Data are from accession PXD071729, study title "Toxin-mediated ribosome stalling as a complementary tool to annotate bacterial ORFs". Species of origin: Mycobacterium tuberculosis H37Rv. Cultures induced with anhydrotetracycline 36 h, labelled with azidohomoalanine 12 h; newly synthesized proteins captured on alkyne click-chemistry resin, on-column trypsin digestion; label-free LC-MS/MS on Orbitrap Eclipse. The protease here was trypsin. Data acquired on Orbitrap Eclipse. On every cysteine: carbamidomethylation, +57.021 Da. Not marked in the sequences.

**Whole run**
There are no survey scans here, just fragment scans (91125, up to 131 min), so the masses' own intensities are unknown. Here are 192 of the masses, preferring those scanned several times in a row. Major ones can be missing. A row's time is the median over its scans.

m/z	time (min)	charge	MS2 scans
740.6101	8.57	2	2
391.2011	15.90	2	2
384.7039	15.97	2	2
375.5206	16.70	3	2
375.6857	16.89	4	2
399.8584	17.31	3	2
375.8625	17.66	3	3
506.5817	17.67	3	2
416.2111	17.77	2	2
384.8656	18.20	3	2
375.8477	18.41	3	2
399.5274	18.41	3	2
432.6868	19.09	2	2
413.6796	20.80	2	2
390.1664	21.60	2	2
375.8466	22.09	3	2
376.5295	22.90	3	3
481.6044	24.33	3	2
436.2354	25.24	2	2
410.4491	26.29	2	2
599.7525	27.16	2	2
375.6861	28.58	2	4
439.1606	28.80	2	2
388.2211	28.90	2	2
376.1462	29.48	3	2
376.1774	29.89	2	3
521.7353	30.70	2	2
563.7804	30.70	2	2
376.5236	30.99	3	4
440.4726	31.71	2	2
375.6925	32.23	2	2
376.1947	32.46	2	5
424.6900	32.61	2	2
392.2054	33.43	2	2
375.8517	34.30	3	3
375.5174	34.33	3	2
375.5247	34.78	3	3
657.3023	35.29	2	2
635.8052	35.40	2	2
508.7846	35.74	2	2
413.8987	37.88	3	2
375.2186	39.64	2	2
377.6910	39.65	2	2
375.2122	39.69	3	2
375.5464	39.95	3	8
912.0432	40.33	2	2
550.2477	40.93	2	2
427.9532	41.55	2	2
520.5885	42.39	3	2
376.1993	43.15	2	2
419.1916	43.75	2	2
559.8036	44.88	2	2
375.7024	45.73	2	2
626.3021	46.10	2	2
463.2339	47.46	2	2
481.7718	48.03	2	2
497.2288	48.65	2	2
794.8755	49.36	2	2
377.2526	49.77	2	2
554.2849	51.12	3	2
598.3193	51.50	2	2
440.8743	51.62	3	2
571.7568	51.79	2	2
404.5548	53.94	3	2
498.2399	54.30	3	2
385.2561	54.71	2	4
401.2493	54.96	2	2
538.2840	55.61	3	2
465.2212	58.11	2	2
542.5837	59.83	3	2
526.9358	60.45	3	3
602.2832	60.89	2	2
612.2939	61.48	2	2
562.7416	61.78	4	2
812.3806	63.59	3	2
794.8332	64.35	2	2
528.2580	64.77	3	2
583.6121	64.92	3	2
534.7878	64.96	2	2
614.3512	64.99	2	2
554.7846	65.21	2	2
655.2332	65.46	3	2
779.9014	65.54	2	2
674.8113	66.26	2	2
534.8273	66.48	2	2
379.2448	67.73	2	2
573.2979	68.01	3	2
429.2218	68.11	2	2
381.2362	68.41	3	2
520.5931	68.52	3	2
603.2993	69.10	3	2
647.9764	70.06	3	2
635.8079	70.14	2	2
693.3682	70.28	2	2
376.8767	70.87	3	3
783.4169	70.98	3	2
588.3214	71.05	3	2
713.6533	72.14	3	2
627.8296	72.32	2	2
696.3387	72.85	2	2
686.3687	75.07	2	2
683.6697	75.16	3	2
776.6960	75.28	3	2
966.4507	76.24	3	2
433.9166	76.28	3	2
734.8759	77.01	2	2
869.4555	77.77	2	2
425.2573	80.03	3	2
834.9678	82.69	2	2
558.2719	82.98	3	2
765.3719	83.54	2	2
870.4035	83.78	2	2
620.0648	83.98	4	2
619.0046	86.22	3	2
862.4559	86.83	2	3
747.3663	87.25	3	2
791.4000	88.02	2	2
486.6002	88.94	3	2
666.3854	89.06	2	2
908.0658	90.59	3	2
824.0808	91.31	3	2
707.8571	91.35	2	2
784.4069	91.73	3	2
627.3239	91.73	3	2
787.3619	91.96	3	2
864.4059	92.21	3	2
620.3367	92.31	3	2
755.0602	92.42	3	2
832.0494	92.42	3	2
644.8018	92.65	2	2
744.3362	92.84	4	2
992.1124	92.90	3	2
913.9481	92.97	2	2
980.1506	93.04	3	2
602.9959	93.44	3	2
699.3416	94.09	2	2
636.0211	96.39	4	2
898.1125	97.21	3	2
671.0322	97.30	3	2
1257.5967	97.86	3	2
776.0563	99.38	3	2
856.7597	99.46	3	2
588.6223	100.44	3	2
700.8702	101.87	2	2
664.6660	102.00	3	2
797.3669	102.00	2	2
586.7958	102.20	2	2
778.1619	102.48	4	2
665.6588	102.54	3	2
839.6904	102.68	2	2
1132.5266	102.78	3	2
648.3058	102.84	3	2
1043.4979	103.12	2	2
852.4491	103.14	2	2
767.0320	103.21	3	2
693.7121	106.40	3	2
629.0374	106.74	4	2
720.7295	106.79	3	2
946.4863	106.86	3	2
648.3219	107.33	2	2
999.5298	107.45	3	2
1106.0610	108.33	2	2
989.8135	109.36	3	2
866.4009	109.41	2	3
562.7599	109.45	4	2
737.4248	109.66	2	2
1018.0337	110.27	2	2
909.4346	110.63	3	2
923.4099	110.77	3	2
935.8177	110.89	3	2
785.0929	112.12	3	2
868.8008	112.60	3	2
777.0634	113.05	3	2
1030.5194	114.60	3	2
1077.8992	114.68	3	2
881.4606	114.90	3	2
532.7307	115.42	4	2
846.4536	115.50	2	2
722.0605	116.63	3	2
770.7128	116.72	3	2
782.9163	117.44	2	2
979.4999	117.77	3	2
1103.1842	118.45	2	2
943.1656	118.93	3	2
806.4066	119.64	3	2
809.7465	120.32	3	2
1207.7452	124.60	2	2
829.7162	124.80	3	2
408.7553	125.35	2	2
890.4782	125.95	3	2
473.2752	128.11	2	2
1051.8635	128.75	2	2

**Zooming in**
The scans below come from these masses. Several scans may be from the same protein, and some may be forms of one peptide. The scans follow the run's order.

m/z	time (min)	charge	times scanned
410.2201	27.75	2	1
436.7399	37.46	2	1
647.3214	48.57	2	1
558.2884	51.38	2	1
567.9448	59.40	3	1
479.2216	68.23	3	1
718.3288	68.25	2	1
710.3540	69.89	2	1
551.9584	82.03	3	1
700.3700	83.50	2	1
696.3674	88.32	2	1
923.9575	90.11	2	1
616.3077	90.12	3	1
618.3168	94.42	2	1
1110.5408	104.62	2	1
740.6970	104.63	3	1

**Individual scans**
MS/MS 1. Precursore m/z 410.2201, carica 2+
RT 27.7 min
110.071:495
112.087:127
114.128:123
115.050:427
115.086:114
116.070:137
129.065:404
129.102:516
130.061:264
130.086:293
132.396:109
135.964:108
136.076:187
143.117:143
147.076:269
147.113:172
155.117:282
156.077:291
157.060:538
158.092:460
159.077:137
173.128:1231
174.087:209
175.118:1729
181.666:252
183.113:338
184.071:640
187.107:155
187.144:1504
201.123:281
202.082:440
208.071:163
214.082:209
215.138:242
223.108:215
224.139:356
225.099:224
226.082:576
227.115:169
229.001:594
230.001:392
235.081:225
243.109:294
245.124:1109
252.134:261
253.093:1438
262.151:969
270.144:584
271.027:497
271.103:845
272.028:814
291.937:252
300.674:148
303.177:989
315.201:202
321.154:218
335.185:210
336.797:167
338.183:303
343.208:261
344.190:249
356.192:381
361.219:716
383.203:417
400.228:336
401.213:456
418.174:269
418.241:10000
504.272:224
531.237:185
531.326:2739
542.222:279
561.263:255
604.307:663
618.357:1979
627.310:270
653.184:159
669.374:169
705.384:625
Fragment annotation:
| m/z | ion |
|---|---|
| 112.087 | R-NH3 immonium |
| 115.050 | b2 |
| 158.092 | y1-NH3 |
| 173.128 | int. SI-CO |
| 174.087 | a3 |
| 175.118 | y1 |
| 183.113 | int. SI-H2O |
| 184.071 | b3-H2O |
| 187.107 | int. VS |
| 201.123 | int. SI |
| 202.082 | b3 |
| 245.124 | y2-NH3 |
| 262.151 | y2 |
| 271.103 | b4-H2O |
| 300.674 | y6-H2O 2+ |
| 343.208 | y3-H2O |
| 344.190 | y3-NH3 |
| 361.219 | y3 |
| 400.228 | y4-H2O |
| 401.213 | precursor-H2O 2+ |
| 418.241 | y4 |
| 531.326 | y5 |
| 618.357 | y6 |
| 627.310 | b8-H2O |
| 705.384 | y7 |
Call: GGSSIGVSR
Estimated probability: 99%

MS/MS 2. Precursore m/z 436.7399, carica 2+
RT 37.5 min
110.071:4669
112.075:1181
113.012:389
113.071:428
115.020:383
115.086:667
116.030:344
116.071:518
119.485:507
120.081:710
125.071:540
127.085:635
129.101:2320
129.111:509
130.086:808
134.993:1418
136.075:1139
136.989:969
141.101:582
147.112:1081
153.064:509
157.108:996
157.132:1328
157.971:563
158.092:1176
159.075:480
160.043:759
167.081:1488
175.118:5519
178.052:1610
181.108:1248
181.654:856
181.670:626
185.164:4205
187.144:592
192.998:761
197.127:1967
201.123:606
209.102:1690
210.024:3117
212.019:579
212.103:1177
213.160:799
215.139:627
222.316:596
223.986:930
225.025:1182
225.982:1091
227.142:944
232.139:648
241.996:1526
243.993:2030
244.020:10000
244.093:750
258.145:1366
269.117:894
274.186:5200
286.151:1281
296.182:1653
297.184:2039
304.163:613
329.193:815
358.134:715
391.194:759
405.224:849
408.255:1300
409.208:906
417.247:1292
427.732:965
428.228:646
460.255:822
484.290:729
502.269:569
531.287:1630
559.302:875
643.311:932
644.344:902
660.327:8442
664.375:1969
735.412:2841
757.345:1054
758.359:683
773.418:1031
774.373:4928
Fragment annotation: nothing assigned
Call: no confident match

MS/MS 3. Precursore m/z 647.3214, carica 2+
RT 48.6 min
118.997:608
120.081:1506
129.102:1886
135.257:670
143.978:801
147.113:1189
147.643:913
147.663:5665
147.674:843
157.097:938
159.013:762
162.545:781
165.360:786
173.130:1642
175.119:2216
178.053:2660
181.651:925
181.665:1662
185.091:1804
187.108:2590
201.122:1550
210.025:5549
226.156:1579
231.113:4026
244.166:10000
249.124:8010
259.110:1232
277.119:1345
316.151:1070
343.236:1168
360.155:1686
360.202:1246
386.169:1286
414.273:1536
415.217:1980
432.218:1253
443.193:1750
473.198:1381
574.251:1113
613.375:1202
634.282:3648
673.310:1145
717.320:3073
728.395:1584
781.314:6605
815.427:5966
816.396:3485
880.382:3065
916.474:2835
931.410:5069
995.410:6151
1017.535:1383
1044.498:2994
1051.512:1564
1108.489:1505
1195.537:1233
Fragment annotation:
| m/z | ion |
|---|---|
| 120.081 | F immonium |
| 129.102 | y1-H2O |
| 147.113 | y1 |
| 226.156 | y2-H2O |
| 244.166 | y2 |
| 249.124 | a2 |
| 259.110 | b2-H2O |
| 277.119 | b2 |
| 343.236 | y3 |
| 360.155 | b3-H2O |
| 386.169 | int. DAQA |
| 414.273 | y4 |
| 613.375 | y6 |
| 728.395 | y7 |
| 815.427 | y8 |
| 880.382 | b8 |
| 916.474 | y9 |
| 1017.535 | y10 |
Call: EFTTSDAQAVPK
Estimated probability: 99%
Further peaks fit a co-eluting peptide: VSLDVM[+15.9949]SDEQR, 2+, precursor 647.80. Ions: y1 175.119, b2 187.108, b4 415.217, y3 432.218, y5 634.282, y6 781.314, y8 995.410

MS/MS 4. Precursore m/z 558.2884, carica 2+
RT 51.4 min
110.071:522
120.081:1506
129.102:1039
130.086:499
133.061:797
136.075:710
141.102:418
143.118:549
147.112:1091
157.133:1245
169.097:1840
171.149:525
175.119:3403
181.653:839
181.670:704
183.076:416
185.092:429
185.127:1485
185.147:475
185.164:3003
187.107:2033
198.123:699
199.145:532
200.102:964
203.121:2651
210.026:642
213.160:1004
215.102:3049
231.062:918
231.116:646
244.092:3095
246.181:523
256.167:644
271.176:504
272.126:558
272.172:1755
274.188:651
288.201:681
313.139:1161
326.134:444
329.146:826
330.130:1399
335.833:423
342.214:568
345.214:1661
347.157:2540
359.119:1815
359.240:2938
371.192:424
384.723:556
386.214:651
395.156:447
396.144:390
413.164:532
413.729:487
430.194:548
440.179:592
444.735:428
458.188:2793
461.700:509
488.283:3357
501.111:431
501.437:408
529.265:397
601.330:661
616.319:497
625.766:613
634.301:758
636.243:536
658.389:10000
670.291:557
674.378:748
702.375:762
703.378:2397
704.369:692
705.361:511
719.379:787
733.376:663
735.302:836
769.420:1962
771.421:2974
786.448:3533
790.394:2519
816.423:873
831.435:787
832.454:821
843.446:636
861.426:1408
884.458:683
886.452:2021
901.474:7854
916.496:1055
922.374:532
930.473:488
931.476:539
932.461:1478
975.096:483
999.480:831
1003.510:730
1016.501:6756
Fragment annotation:
| m/z | ion |
|---|---|
| 175.119 | y1 |
| 187.107 | a2 |
| 215.102 | b2 |
| 231.062 | int. DD |
| 244.092 | int. DQ |
| 271.176 | y2-NH3 |
| 272.126 | int. AEA |
| 288.201 | y2 |
| 330.130 | b3 |
| 342.214 | y3-NH3 |
| 359.119 | int. DDQ |
| 359.240 | y3 |
| 371.192 | int. VAEA |
| 384.723 | y7-H2O 2+ |
| 430.194 | a4 |
| 440.179 | b4-H2O |
| 458.188 | b4 |
| 488.283 | y4 |
| 658.389 | y6 |
| 769.420 | y7-NH3 |
| 786.448 | y7 |
| 901.474 | y8 |
| 999.480 | y9-NH3 |
| 1016.501 | y9 |
Call: VDDQVAEAIR
Estimated probability: 99%
Further peaks fit a co-eluting peptide: LAAAGVCAEVR, 2+, precursor 558.80. Ions: b2 185.127, b3 256.167, y2 274.188, y5 634.301, y8 861.426, y9 932.461

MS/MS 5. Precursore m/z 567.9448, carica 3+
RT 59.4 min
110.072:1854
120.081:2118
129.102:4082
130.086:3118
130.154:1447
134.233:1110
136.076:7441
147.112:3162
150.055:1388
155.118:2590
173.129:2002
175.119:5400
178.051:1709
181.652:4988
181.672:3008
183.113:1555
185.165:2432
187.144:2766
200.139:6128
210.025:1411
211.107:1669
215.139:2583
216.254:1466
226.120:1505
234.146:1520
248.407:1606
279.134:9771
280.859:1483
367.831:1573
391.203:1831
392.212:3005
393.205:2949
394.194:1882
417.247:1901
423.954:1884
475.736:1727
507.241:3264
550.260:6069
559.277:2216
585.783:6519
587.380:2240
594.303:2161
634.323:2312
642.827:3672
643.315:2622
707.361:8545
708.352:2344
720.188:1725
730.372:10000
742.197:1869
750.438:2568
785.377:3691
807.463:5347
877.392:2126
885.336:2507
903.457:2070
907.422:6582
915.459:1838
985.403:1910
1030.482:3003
Fragment annotation:
| m/z | ion |
|---|---|
| 120.081 | b3-H2O 2+ |
| 129.102 | y1-H2O |
| 130.086 | y1-NH3 |
| 147.112 | y1 |
| 234.146 | y2 |
| 392.212 | y4 |
| 507.241 | y5 |
| 634.323 | b6 |
| 707.361 | y7 |
| 877.392 | b8-H2O |
Call: KGATFECTVSIDGTSK with an M+1 precursor
Estimated probability: 90%

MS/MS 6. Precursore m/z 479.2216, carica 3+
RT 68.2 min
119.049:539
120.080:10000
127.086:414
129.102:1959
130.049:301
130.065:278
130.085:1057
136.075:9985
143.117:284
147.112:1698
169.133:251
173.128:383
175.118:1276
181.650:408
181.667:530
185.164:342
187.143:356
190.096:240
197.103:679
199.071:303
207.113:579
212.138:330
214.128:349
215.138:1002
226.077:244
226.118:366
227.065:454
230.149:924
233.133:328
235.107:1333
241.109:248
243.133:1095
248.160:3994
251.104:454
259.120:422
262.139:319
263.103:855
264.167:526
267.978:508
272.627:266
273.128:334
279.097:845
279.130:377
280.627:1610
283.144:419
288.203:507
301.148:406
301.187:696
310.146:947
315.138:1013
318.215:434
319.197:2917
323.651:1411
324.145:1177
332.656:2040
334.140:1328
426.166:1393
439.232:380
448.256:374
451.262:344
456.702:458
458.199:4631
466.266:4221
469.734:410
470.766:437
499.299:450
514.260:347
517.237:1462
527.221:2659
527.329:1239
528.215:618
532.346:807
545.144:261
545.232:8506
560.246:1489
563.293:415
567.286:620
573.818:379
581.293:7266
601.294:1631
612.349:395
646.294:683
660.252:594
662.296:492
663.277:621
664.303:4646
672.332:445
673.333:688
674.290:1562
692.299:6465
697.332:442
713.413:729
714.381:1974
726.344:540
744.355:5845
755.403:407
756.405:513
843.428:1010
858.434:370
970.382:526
Fragment annotation:
| m/z | ion |
|---|---|
| 120.080 | F immonium |
| 129.102 | y1-H2O |
| 130.085 | y1-NH3 |
| 136.075 | Y immonium |
| 147.112 | y1 |
| 197.103 | b2-NH3 |
| 207.113 | int. SF-CO |
| 214.128 | b2 |
| 230.149 | y2-H2O |
| 235.107 | int. SF |
| 248.160 | y2 |
| 251.104 | int. YD-CO |
| 263.103 | int. DF |
| 279.097 | int. YD |
| 301.187 | y3-H2O |
| 319.197 | y3 |
| 334.140 | int. DFA |
| 426.166 | int. FYD |
| 448.256 | y4-H2O |
| 458.199 | b4 |
| 466.266 | y4 |
| 517.237 | a5 |
| 527.221 | b5-H2O |
| 545.232 | b5 |
| 581.293 | y5 |
| 664.303 | a6 |
| 674.290 | b6-H2O |
| 692.299 | b6 |
| 726.344 | y6-H2O |
| 744.355 | y6 |
| 970.382 | b8 |
Call: GREDSFYDFATK
Estimated probability: 99%

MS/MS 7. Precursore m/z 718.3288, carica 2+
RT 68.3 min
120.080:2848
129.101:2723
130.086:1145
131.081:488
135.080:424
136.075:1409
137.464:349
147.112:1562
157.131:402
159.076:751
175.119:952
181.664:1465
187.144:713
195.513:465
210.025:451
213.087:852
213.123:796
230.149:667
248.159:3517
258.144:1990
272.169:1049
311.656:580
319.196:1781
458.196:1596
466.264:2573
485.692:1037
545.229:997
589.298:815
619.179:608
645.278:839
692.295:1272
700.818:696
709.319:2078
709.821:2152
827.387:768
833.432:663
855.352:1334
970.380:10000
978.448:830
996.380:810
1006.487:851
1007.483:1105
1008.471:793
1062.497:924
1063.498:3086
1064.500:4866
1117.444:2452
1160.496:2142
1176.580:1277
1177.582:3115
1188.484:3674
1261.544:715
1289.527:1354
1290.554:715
Same neutral mass as scan 6, in a different charge state and at about the same time. Shared peaks include that scan's b4, b5, b6, b8, y1, y2, y3 and y4.
Fragment annotation:
| m/z | ion |
|---|---|
| 120.080 | F immonium |
| 129.101 | y1-H2O |
| 130.086 | y1-NH3 |
| 136.075 | Y immonium |
| 147.112 | y1 |
| 230.149 | y2-H2O |
| 248.159 | y2 |
| 319.196 | y3 |
| 458.196 | b4 |
| 466.264 | y4 |
| 485.692 | b8 2+ |
| 545.229 | b5 |
| 645.278 | b11 2+ |
| 692.295 | b6 |
| 709.319 | precursor-H2O 2+ |
| 709.821 | precursor-NH3 2+ |
| 855.352 | b7 |
| 970.380 | b8 |
| 978.448 | y8 |
| 1117.444 | b9 |
| 1160.496 | a10 |
| 1188.484 | b10 |
| 1261.544 | a11 |
| 1289.527 | b11 |
Call: GREDSFYDFATK
Estimated probability: 99%

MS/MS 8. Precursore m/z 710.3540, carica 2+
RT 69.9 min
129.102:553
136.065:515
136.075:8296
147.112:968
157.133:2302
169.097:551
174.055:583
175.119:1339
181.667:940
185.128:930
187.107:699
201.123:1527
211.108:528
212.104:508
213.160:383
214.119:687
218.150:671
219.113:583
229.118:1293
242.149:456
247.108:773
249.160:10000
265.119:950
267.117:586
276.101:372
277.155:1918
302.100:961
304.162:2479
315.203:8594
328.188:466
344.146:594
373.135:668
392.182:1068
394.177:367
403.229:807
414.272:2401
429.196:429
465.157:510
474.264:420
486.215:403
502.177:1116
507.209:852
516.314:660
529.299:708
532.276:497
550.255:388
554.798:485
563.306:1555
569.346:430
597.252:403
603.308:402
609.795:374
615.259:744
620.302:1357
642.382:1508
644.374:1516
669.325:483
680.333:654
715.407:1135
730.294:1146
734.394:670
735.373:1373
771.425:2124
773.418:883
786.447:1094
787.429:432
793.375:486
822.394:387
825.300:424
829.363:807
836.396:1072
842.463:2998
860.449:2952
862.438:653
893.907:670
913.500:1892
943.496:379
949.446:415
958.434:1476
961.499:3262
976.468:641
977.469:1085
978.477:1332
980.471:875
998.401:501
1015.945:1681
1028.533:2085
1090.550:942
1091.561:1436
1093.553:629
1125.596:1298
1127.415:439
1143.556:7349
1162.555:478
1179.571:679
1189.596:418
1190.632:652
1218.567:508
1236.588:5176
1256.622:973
Fragment annotation:
| m/z | ion |
|---|---|
| 129.102 | y1-H2O |
| 136.075 | Y immonium |
| 147.112 | y1 |
| 169.097 | int. PA |
| 201.123 | y2-NH3 |
| 218.150 | y2 |
| 229.118 | int. LD |
| 249.160 | a2 |
| 277.155 | b2 |
| 302.100 | int. DDA |
| 315.203 | y3 |
| 328.188 | int. LDV |
| 344.146 | int. LDD |
| 373.135 | int. DDAA |
| 392.182 | b3 |
| 414.272 | y4 |
| 429.196 | int. AELD |
| 507.209 | b4 |
| 529.299 | y5 |
| 642.382 | y6 |
| 771.425 | y7 |
| 842.463 | y8 |
| 913.500 | y9 |
| 1028.533 | y10 |
| 1143.556 | y11 |
Call: YLDDAAELDVPAK
Estimated probability: 99%

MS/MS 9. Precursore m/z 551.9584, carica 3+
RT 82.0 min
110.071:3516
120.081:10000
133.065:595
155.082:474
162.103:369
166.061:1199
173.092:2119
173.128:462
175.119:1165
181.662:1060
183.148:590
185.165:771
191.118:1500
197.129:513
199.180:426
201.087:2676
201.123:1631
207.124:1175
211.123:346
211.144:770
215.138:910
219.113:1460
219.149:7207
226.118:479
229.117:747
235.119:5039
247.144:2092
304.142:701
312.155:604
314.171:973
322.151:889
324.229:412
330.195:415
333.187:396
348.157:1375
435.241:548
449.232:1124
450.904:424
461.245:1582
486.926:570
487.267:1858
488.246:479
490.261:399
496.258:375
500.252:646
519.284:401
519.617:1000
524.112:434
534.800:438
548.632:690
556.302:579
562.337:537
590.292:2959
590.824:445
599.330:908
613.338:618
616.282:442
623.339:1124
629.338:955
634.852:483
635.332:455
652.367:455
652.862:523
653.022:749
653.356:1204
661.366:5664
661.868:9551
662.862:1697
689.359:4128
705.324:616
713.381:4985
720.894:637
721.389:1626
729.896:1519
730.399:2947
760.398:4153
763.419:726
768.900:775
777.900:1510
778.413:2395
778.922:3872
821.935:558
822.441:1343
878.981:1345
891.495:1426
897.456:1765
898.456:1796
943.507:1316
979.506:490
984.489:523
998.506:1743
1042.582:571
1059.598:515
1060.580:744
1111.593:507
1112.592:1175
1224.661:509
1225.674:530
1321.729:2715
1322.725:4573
Fragment annotation:
| m/z | ion |
|---|---|
| 120.081 | F immonium |
| 175.119 | y1 |
| 201.123 | a2 |
| 229.117 | b2 |
| 312.155 | b3-H2O |
| 496.258 | y4 |
| 623.339 | b11 2+ |
| 652.367 | b6-H2O |
| 653.356 | b6-NH3 |
| 662.862 | y11 2+ |
| 713.381 | y12 2+ |
| 768.900 | y13-H2O 2+ |
| 777.900 | y13 2+ |
| 984.489 | y8 |
Call: VETALRPYDLSFSR
Estimated probability: 98%
Further peaks fit a co-eluting peptide: VFAELSPHPLLTHAVEQTGR, 4+, precursor 551.30. Ions: b2 247.144, y5 590.292, y6 689.359, y7 760.398, y8 897.456, y9 998.506, y10 1111.593, y12 1321.729

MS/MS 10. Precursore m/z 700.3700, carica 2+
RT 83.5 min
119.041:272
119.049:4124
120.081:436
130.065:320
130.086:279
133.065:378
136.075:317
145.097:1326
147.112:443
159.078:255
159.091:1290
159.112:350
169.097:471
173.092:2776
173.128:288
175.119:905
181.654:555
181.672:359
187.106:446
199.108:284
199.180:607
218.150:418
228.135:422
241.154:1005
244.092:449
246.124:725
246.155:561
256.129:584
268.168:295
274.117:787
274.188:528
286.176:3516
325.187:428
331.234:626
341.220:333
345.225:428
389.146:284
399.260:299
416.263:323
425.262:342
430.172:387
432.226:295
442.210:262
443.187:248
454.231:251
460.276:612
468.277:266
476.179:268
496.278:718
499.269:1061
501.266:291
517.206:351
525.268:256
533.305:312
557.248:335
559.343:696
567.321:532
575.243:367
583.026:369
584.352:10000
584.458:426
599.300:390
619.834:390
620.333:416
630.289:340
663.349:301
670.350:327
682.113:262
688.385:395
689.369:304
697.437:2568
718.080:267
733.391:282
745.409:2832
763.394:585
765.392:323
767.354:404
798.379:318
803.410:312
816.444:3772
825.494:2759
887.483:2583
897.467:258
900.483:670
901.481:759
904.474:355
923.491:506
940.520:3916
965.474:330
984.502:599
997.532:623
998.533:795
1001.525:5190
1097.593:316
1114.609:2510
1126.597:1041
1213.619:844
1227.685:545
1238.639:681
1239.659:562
Fragment annotation:
| m/z | ion |
|---|---|
| 159.091 | W immonium |
| 159.112 | a2 |
| 169.097 | b2-H2O |
| 175.119 | y1 |
| 187.106 | b2 |
| 246.155 | y2 |
| 256.129 | b3-H2O |
| 345.225 | y3 |
| 389.146 | int. SWD |
| 416.263 | y4 |
| 430.172 | int. WDQ |
| 442.210 | b4-H2O |
| 454.231 | int. DQLP |
| 476.179 | int. SSWD |
| 517.206 | int. SWDQ |
| 567.321 | y6-NH3 |
| 575.243 | b5 |
| 584.352 | y6 |
| 697.437 | y7 |
| 798.379 | b7-H2O |
| 825.494 | y8 |
| 923.491 | y9-NH3 |
| 940.520 | y9 |
| 1126.597 | y10 |
| 1213.619 | y11 |
Call: VSSWDQLPAAVAR
Estimated probability: 99%
Further peaks fit a co-eluting peptide: TALLNAAGEVELAK, 2+, precursor 700.39. Ions: y1 147.112, b2 173.092, y2 218.150, b3 286.176, y3 331.234, b4 399.260, y4 460.276, y5 559.343, y6 688.385, y7 745.409, y8 816.444, y9 887.483, y10 1001.525, y11 1114.609, y12 1227.685

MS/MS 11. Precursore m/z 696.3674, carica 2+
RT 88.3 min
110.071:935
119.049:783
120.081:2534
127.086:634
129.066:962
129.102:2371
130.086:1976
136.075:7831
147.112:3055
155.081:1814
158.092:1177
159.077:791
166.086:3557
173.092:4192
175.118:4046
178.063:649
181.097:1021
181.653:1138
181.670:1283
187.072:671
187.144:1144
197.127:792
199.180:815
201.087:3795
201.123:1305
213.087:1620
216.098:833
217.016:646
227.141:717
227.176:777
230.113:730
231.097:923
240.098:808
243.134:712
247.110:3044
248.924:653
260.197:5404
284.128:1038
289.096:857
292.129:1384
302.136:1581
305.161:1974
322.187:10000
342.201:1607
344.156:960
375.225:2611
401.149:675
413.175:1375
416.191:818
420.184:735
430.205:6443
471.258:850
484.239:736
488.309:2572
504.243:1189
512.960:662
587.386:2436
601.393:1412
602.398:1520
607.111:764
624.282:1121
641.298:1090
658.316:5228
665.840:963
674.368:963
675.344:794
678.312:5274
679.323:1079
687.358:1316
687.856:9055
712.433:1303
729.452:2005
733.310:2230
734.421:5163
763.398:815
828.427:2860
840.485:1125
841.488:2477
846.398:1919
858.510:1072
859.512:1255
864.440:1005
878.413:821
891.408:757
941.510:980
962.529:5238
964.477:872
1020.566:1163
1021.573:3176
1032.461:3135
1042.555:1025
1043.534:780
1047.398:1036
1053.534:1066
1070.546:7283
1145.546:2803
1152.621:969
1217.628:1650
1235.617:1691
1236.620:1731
Fragment annotation:
| m/z | ion |
|---|---|
| 120.081 | F immonium |
| 158.092 | y1-NH3 |
| 175.118 | y1 |
| 305.161 | y2-NH3 |
| 322.187 | y2 |
| 342.201 | int. VLE |
| 413.175 | b4-NH3 |
| 430.205 | b4 |
| 471.258 | b9 2+ |
| 641.298 | b6-NH3 |
| 658.316 | b6 |
| 687.358 | precursor-H2O 2+ |
| 687.856 | precursor-NH3 2+ |
| 734.421 | y6 |
| 828.427 | b8 |
| 941.510 | b9 |
| 962.529 | y8 |
| 1042.555 | a10 |
| 1053.534 | b10-NH3 |
| 1070.546 | b10 |
| 1217.628 | b11 |
| 1235.617 | y11 |
| 1236.620 | y11 isotope |
Call: RGTDIDAVLEFR
Estimated probability: 99%

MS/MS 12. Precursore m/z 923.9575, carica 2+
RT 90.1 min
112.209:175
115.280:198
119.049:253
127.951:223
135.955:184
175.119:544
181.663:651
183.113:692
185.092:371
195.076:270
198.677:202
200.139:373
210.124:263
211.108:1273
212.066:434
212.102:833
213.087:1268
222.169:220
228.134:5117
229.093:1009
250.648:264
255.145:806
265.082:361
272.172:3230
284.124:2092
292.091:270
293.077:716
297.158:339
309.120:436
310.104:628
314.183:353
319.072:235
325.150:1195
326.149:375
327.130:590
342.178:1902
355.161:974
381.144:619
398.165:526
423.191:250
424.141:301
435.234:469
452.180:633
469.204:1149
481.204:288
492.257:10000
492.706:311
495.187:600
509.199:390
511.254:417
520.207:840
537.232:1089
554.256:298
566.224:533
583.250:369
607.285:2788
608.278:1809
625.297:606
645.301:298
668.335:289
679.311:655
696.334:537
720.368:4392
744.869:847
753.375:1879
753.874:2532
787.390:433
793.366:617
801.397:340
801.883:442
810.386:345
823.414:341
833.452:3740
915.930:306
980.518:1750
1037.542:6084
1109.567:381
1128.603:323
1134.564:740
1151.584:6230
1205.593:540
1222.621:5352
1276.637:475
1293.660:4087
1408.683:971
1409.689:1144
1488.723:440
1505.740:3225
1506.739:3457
Fragment annotation:
| m/z | ion |
|---|---|
| 175.119 | y1 |
| 185.092 | int. PD-CO |
| 200.139 | a2 |
| 210.124 | b2-H2O |
| 211.108 | b2-NH3 |
| 212.102 | int. NP |
| 213.087 | int. PD |
| 228.134 | b2 |
| 229.093 | int. NN |
| 255.145 | y2-NH3 |
| 272.172 | y2 |
| 284.124 | int. PDA |
| 314.183 | a3 |
| 325.150 | b3-NH3 |
| 326.149 | int. NNP |
| 327.130 | int. NPD |
| 342.178 | b3 |
| 355.161 | int. PDAA |
| 398.165 | int. NPDA |
| 435.234 | y3 |
| 469.204 | int. PDAAN |
| 492.257 | y4 |
| 537.232 | b5-NH3 |
| 554.256 | b5 |
| 607.285 | y5 |
| 625.297 | b6 |
| 668.335 | a7 |
| 679.311 | b7-NH3 |
| 696.334 | b7 |
| 720.368 | y6 |
| 753.375 | y14 2+ |
| 753.874 | y14 2+ isotope |
| 801.397 | y15-H2O 2+ |
| 801.883 | y15-NH3 2+ |
| 833.452 | y7 |
| 980.518 | y8 |
| 1037.542 | y9 |
| 1134.564 | y10-NH3 |
| 1151.584 | y10 |
| 1205.593 | y11-NH3 |
| 1222.621 | y11 |
| 1276.637 | y12-NH3 |
| 1293.660 | y12 |
| 1408.683 | y13 |
| 1409.689 | y13 isotope |
| 1488.723 | y14-NH3 |
| 1505.740 | y14 |
| 1506.739 | y14 isotope |
Call: LNNPDAANGFILDGYPR
Estimated probability: 99%

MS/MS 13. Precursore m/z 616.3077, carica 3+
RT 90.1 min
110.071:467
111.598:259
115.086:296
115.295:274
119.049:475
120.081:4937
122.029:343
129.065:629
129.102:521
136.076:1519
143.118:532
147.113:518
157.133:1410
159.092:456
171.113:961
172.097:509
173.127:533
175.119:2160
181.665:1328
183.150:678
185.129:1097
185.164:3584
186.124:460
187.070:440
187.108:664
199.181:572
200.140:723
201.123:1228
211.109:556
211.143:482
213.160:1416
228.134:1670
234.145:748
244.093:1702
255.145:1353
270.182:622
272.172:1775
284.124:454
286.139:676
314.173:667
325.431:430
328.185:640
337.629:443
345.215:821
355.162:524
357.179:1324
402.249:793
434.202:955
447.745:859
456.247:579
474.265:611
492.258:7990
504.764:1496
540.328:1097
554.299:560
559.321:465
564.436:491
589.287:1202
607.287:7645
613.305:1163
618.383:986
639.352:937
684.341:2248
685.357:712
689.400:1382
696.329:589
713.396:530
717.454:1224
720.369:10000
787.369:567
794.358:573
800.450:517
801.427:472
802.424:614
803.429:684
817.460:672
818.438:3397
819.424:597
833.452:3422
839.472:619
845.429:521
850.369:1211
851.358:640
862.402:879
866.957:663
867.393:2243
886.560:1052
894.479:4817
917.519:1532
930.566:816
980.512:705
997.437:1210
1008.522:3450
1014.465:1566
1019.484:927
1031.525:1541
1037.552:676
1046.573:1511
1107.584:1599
Same neutral mass as scan 12, in a different charge state and at about the same time. Shared peaks include scan 12's y1, y2, y4, y5, y6, y7, y8 and y9.
Fragment annotation:
| m/z | ion |
|---|---|
| 120.081 | F immonium |
| 136.076 | Y immonium |
| 175.119 | y1 |
| 187.070 | int. DA |
| 200.140 | a2 |
| 211.109 | b2-NH3 |
| 228.134 | b2 |
| 255.145 | y2-NH3 |
| 272.172 | y2 |
| 284.124 | int. PDA |
| 286.139 | int. LDG |
| 355.162 | int. PDAA |
| 492.258 | y4 |
| 607.287 | y5 |
| 696.329 | b7 |
| 720.369 | y6 |
| 833.452 | y7 |
| 850.369 | b9-NH3 |
| 867.393 | b9 |
| 980.512 | y8 |
| 997.437 | b10-NH3 |
| 1014.465 | b10 |
| 1037.552 | y9 |
Call: LNNPDAANGFILDGYPR
Estimated probability: 99%

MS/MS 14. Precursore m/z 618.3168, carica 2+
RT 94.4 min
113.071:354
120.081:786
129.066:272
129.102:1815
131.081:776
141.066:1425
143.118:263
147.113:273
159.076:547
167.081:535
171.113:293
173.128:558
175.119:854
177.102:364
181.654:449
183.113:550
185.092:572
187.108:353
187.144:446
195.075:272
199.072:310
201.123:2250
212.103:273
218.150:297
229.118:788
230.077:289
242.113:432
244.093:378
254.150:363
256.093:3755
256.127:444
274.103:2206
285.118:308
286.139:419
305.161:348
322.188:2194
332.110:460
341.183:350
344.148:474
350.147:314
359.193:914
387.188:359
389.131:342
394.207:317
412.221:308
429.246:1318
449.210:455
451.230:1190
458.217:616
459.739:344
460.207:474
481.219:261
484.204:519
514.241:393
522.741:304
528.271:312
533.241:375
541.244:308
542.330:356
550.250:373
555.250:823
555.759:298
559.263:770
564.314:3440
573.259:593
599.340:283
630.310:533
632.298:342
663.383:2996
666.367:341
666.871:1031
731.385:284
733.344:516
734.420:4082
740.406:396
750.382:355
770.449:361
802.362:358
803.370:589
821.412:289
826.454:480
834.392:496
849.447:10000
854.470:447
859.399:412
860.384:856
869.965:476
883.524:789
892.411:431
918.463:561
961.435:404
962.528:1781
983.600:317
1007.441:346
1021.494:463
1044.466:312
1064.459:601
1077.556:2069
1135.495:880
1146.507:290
Against scan 11, this peptide measures about 156.10 Da lighter. Recurring here: that scan's y1, y2, y6 and y8. Shifted by that mass: that scan's b4 to 274.103 (b3 here).
Fragment annotation:
| m/z | ion |
|---|---|
| 120.081 | F immonium |
| 131.081 | a2 |
| 141.066 | b2-H2O |
| 143.118 | int. AV-CO |
| 159.076 | b2 |
| 171.113 | int. AV |
| 175.119 | y1 |
| 201.123 | int. DI-CO |
| 229.118 | int. DI |
| 256.093 | b3-H2O |
| 274.103 | b3 |
| 286.139 | int. DAV |
| 305.161 | y2-NH3 |
| 322.188 | y2 |
| 344.148 | int. DID |
| 359.193 | a4 |
| 387.188 | b4 |
| 451.230 | y3 |
| 484.204 | b5-H2O |
| 564.314 | y4 |
| 663.383 | y5 |
| 734.420 | y6 |
| 849.447 | y7 |
| 962.528 | y8 |
| 1077.556 | y9 |
Call: GTDIDAVLEFR
Estimated probability: 99%

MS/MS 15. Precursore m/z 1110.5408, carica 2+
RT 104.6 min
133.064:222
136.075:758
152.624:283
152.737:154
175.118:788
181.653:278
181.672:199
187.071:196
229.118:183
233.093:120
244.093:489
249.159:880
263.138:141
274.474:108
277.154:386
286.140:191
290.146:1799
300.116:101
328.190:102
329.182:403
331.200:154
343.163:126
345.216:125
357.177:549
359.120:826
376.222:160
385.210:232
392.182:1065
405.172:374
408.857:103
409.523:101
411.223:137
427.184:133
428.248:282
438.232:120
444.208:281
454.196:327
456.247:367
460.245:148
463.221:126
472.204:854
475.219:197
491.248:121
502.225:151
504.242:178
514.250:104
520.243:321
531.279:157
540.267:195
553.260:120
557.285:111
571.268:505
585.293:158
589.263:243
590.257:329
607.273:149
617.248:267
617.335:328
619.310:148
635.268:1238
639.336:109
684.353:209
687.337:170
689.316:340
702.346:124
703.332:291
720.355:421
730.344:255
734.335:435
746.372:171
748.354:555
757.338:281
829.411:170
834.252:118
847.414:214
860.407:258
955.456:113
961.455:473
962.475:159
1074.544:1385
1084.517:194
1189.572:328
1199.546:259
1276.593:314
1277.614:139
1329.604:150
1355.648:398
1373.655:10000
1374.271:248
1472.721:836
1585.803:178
Fragment annotation:
| m/z | ion |
|---|---|
| 136.075 | Y immonium |
| 175.118 | y1 |
| 187.071 | int. DA |
| 229.118 | int. LD |
| 244.093 | int. NE |
| 249.159 | a2 |
| 277.154 | b2 |
| 286.140 | int. GDL |
| 290.146 | y2 |
| 300.116 | int. PSD |
| 329.182 | int. LTN |
| 357.177 | int. NEL |
| 359.120 | int. DAGD |
| 385.210 | int. GDLV |
| 392.182 | b3 |
| 405.172 | y3 |
| 444.208 | int. DLTN |
| 456.247 | int. NELV |
| 463.221 | b4 |
| 502.225 | b5-H2O |
| 504.242 | y4 |
| 514.250 | int. PSDLT |
| 520.243 | b5 |
| 607.273 | a6 |
| 617.248 | b6-H2O |
| 617.335 | y5 |
| 635.268 | b6 |
| 687.337 | y12 2+ |
| 720.355 | a7 |
| 730.344 | b7-H2O |
| 746.372 | y6 |
| 748.354 | b7 |
| 829.411 | b8-H2O |
| 847.414 | b8 |
| 860.407 | y7 |
| 961.455 | y8 |
| 1074.544 | y9 |
| 1189.572 | y10 |
| 1276.593 | y11 |
| 1355.648 | y12-H2O |
| 1373.655 | y12 |
| 1472.721 | y13 |
| 1585.803 | y14 |
Call: YLDAGDLVPSDLTNELVDDR
Estimated probability: 99%

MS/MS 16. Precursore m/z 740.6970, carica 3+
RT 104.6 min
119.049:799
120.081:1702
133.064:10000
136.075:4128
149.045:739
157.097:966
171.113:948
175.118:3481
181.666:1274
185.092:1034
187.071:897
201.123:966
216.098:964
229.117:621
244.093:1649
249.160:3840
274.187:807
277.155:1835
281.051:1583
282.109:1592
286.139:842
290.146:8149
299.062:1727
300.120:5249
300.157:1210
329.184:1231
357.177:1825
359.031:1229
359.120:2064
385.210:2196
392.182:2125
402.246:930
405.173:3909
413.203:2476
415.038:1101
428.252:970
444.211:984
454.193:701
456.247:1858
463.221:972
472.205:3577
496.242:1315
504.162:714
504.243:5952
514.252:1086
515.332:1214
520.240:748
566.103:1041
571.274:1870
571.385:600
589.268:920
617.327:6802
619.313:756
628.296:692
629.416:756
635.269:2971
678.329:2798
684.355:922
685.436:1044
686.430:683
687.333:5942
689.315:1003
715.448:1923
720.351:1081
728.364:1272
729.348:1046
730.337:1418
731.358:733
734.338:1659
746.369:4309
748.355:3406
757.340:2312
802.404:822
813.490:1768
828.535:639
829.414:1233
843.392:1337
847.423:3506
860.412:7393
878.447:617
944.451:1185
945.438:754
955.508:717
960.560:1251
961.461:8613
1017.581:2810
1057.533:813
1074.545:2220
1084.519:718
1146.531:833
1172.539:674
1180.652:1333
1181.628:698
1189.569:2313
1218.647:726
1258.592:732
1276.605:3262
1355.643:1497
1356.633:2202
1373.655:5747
Same neutral mass as scan 15, at another charge and at about the same time. Shared peaks include that scan's y6, y7, y8, y9, y10, y11, y12 and y12 2+.
Fragment annotation:
| m/z | ion |
|---|---|
| 136.075 | Y immonium |
| 157.097 | int. PS-CO |
| 175.118 | y1 |
| 185.092 | int. PS |
| 187.071 | int. DA |
| 201.123 | int. LD-CO |
| 216.098 | int. TN |
| 229.117 | int. LD |
| 244.093 | int. NE |
| 249.160 | a2 |
| 277.155 | b2 |
| 282.109 | int. PSD-H2O |
| 286.139 | int. GDL |
| 290.146 | y2 |
| 300.120 | int. PSD |
| 300.157 | int. LDA |
| 329.184 | int. LTN |
| 357.177 | int. NEL |
| 359.120 | int. DAGD |
| 385.210 | int. GDLV |
| 392.182 | b3 |
| 405.173 | y3 |
| 413.203 | int. PSDL |
| 444.211 | int. DLTN |
| 456.247 | int. NELV |
| 463.221 | b4 |
| 504.243 | y4 |
| 514.252 | int. PSDLT |
| 520.240 | b5 |
| 617.327 | y5 |
| 628.296 | int. PSDLTN |
| 635.269 | b6 |
| 678.329 | y12-H2O 2+ |
| 687.333 | y12 2+ |
| 728.364 | y6-H2O |
| 729.348 | y6-NH3 |
| 730.337 | b7-H2O |
| 746.369 | y6 |
| 748.355 | b7 |
| 829.414 | b8-H2O |
| 843.392 | y7-NH3 |
| 847.423 | b8 |
| 860.412 | y7 |
| 961.461 | y8 |
| 1074.545 | y9 |
| 1146.531 | b11 |
| 1172.539 | y10-NH3 |
| 1189.569 | y10 |
| 1258.592 | y11-H2O |
| 1276.605 | y11 |
| 1355.643 | y12-H2O |
| 1356.633 | y12-NH3 |
| 1373.655 | y12 |
Call: YLDAGDLVPSDLTNELVDDR
Estimated probability: 99%

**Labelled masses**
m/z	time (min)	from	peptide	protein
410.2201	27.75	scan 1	GGSSIGVSR	ddl
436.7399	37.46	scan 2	unknown	-
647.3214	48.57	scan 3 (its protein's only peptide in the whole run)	EFTTSDAQAVPK	Conserved protein (O53680) (rests on one peptide)
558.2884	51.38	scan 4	VDDQVAEAIR	ddl
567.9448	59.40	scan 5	KGATFECTVSIDGTSK with an M+1 precursor	Rv2091c
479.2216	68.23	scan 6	GREDSFYDFATK	ddl
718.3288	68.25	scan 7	GREDSFYDFATK	ddl
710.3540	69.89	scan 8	YLDDAAELDVPAK	ddl
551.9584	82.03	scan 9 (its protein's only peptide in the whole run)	VETALRPYDLSFSR	Possible transcriptional regulatory protein (I6Y8K3) (rests on one peptide)
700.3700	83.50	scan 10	VSSWDQLPAAVAR	ddl
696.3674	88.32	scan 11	RGTDIDAVLEFR	adk
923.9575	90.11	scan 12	LNNPDAANGFILDGYPR	adk
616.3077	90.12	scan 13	LNNPDAANGFILDGYPR	adk
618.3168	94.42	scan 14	GTDIDAVLEFR	adk
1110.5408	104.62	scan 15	YLDAGDLVPSDLTNELVDDR	adk
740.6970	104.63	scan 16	YLDAGDLVPSDLTNELVDDR	adk

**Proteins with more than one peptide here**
- Scans 1, 4, 6, 7, 8 and 10: 5 peptides of D-alanine--D-alanine ligase (ddl, P9WP31). These scans cover residues 198-219 and 265-299 of its 373 residues.
- Scans 11, 12, 13, 14, 15 and 16: 4 peptides of Adenylate kinase (adk, P9WKF5). These scans cover residues 52-88 and 103-114 of its 181 residues.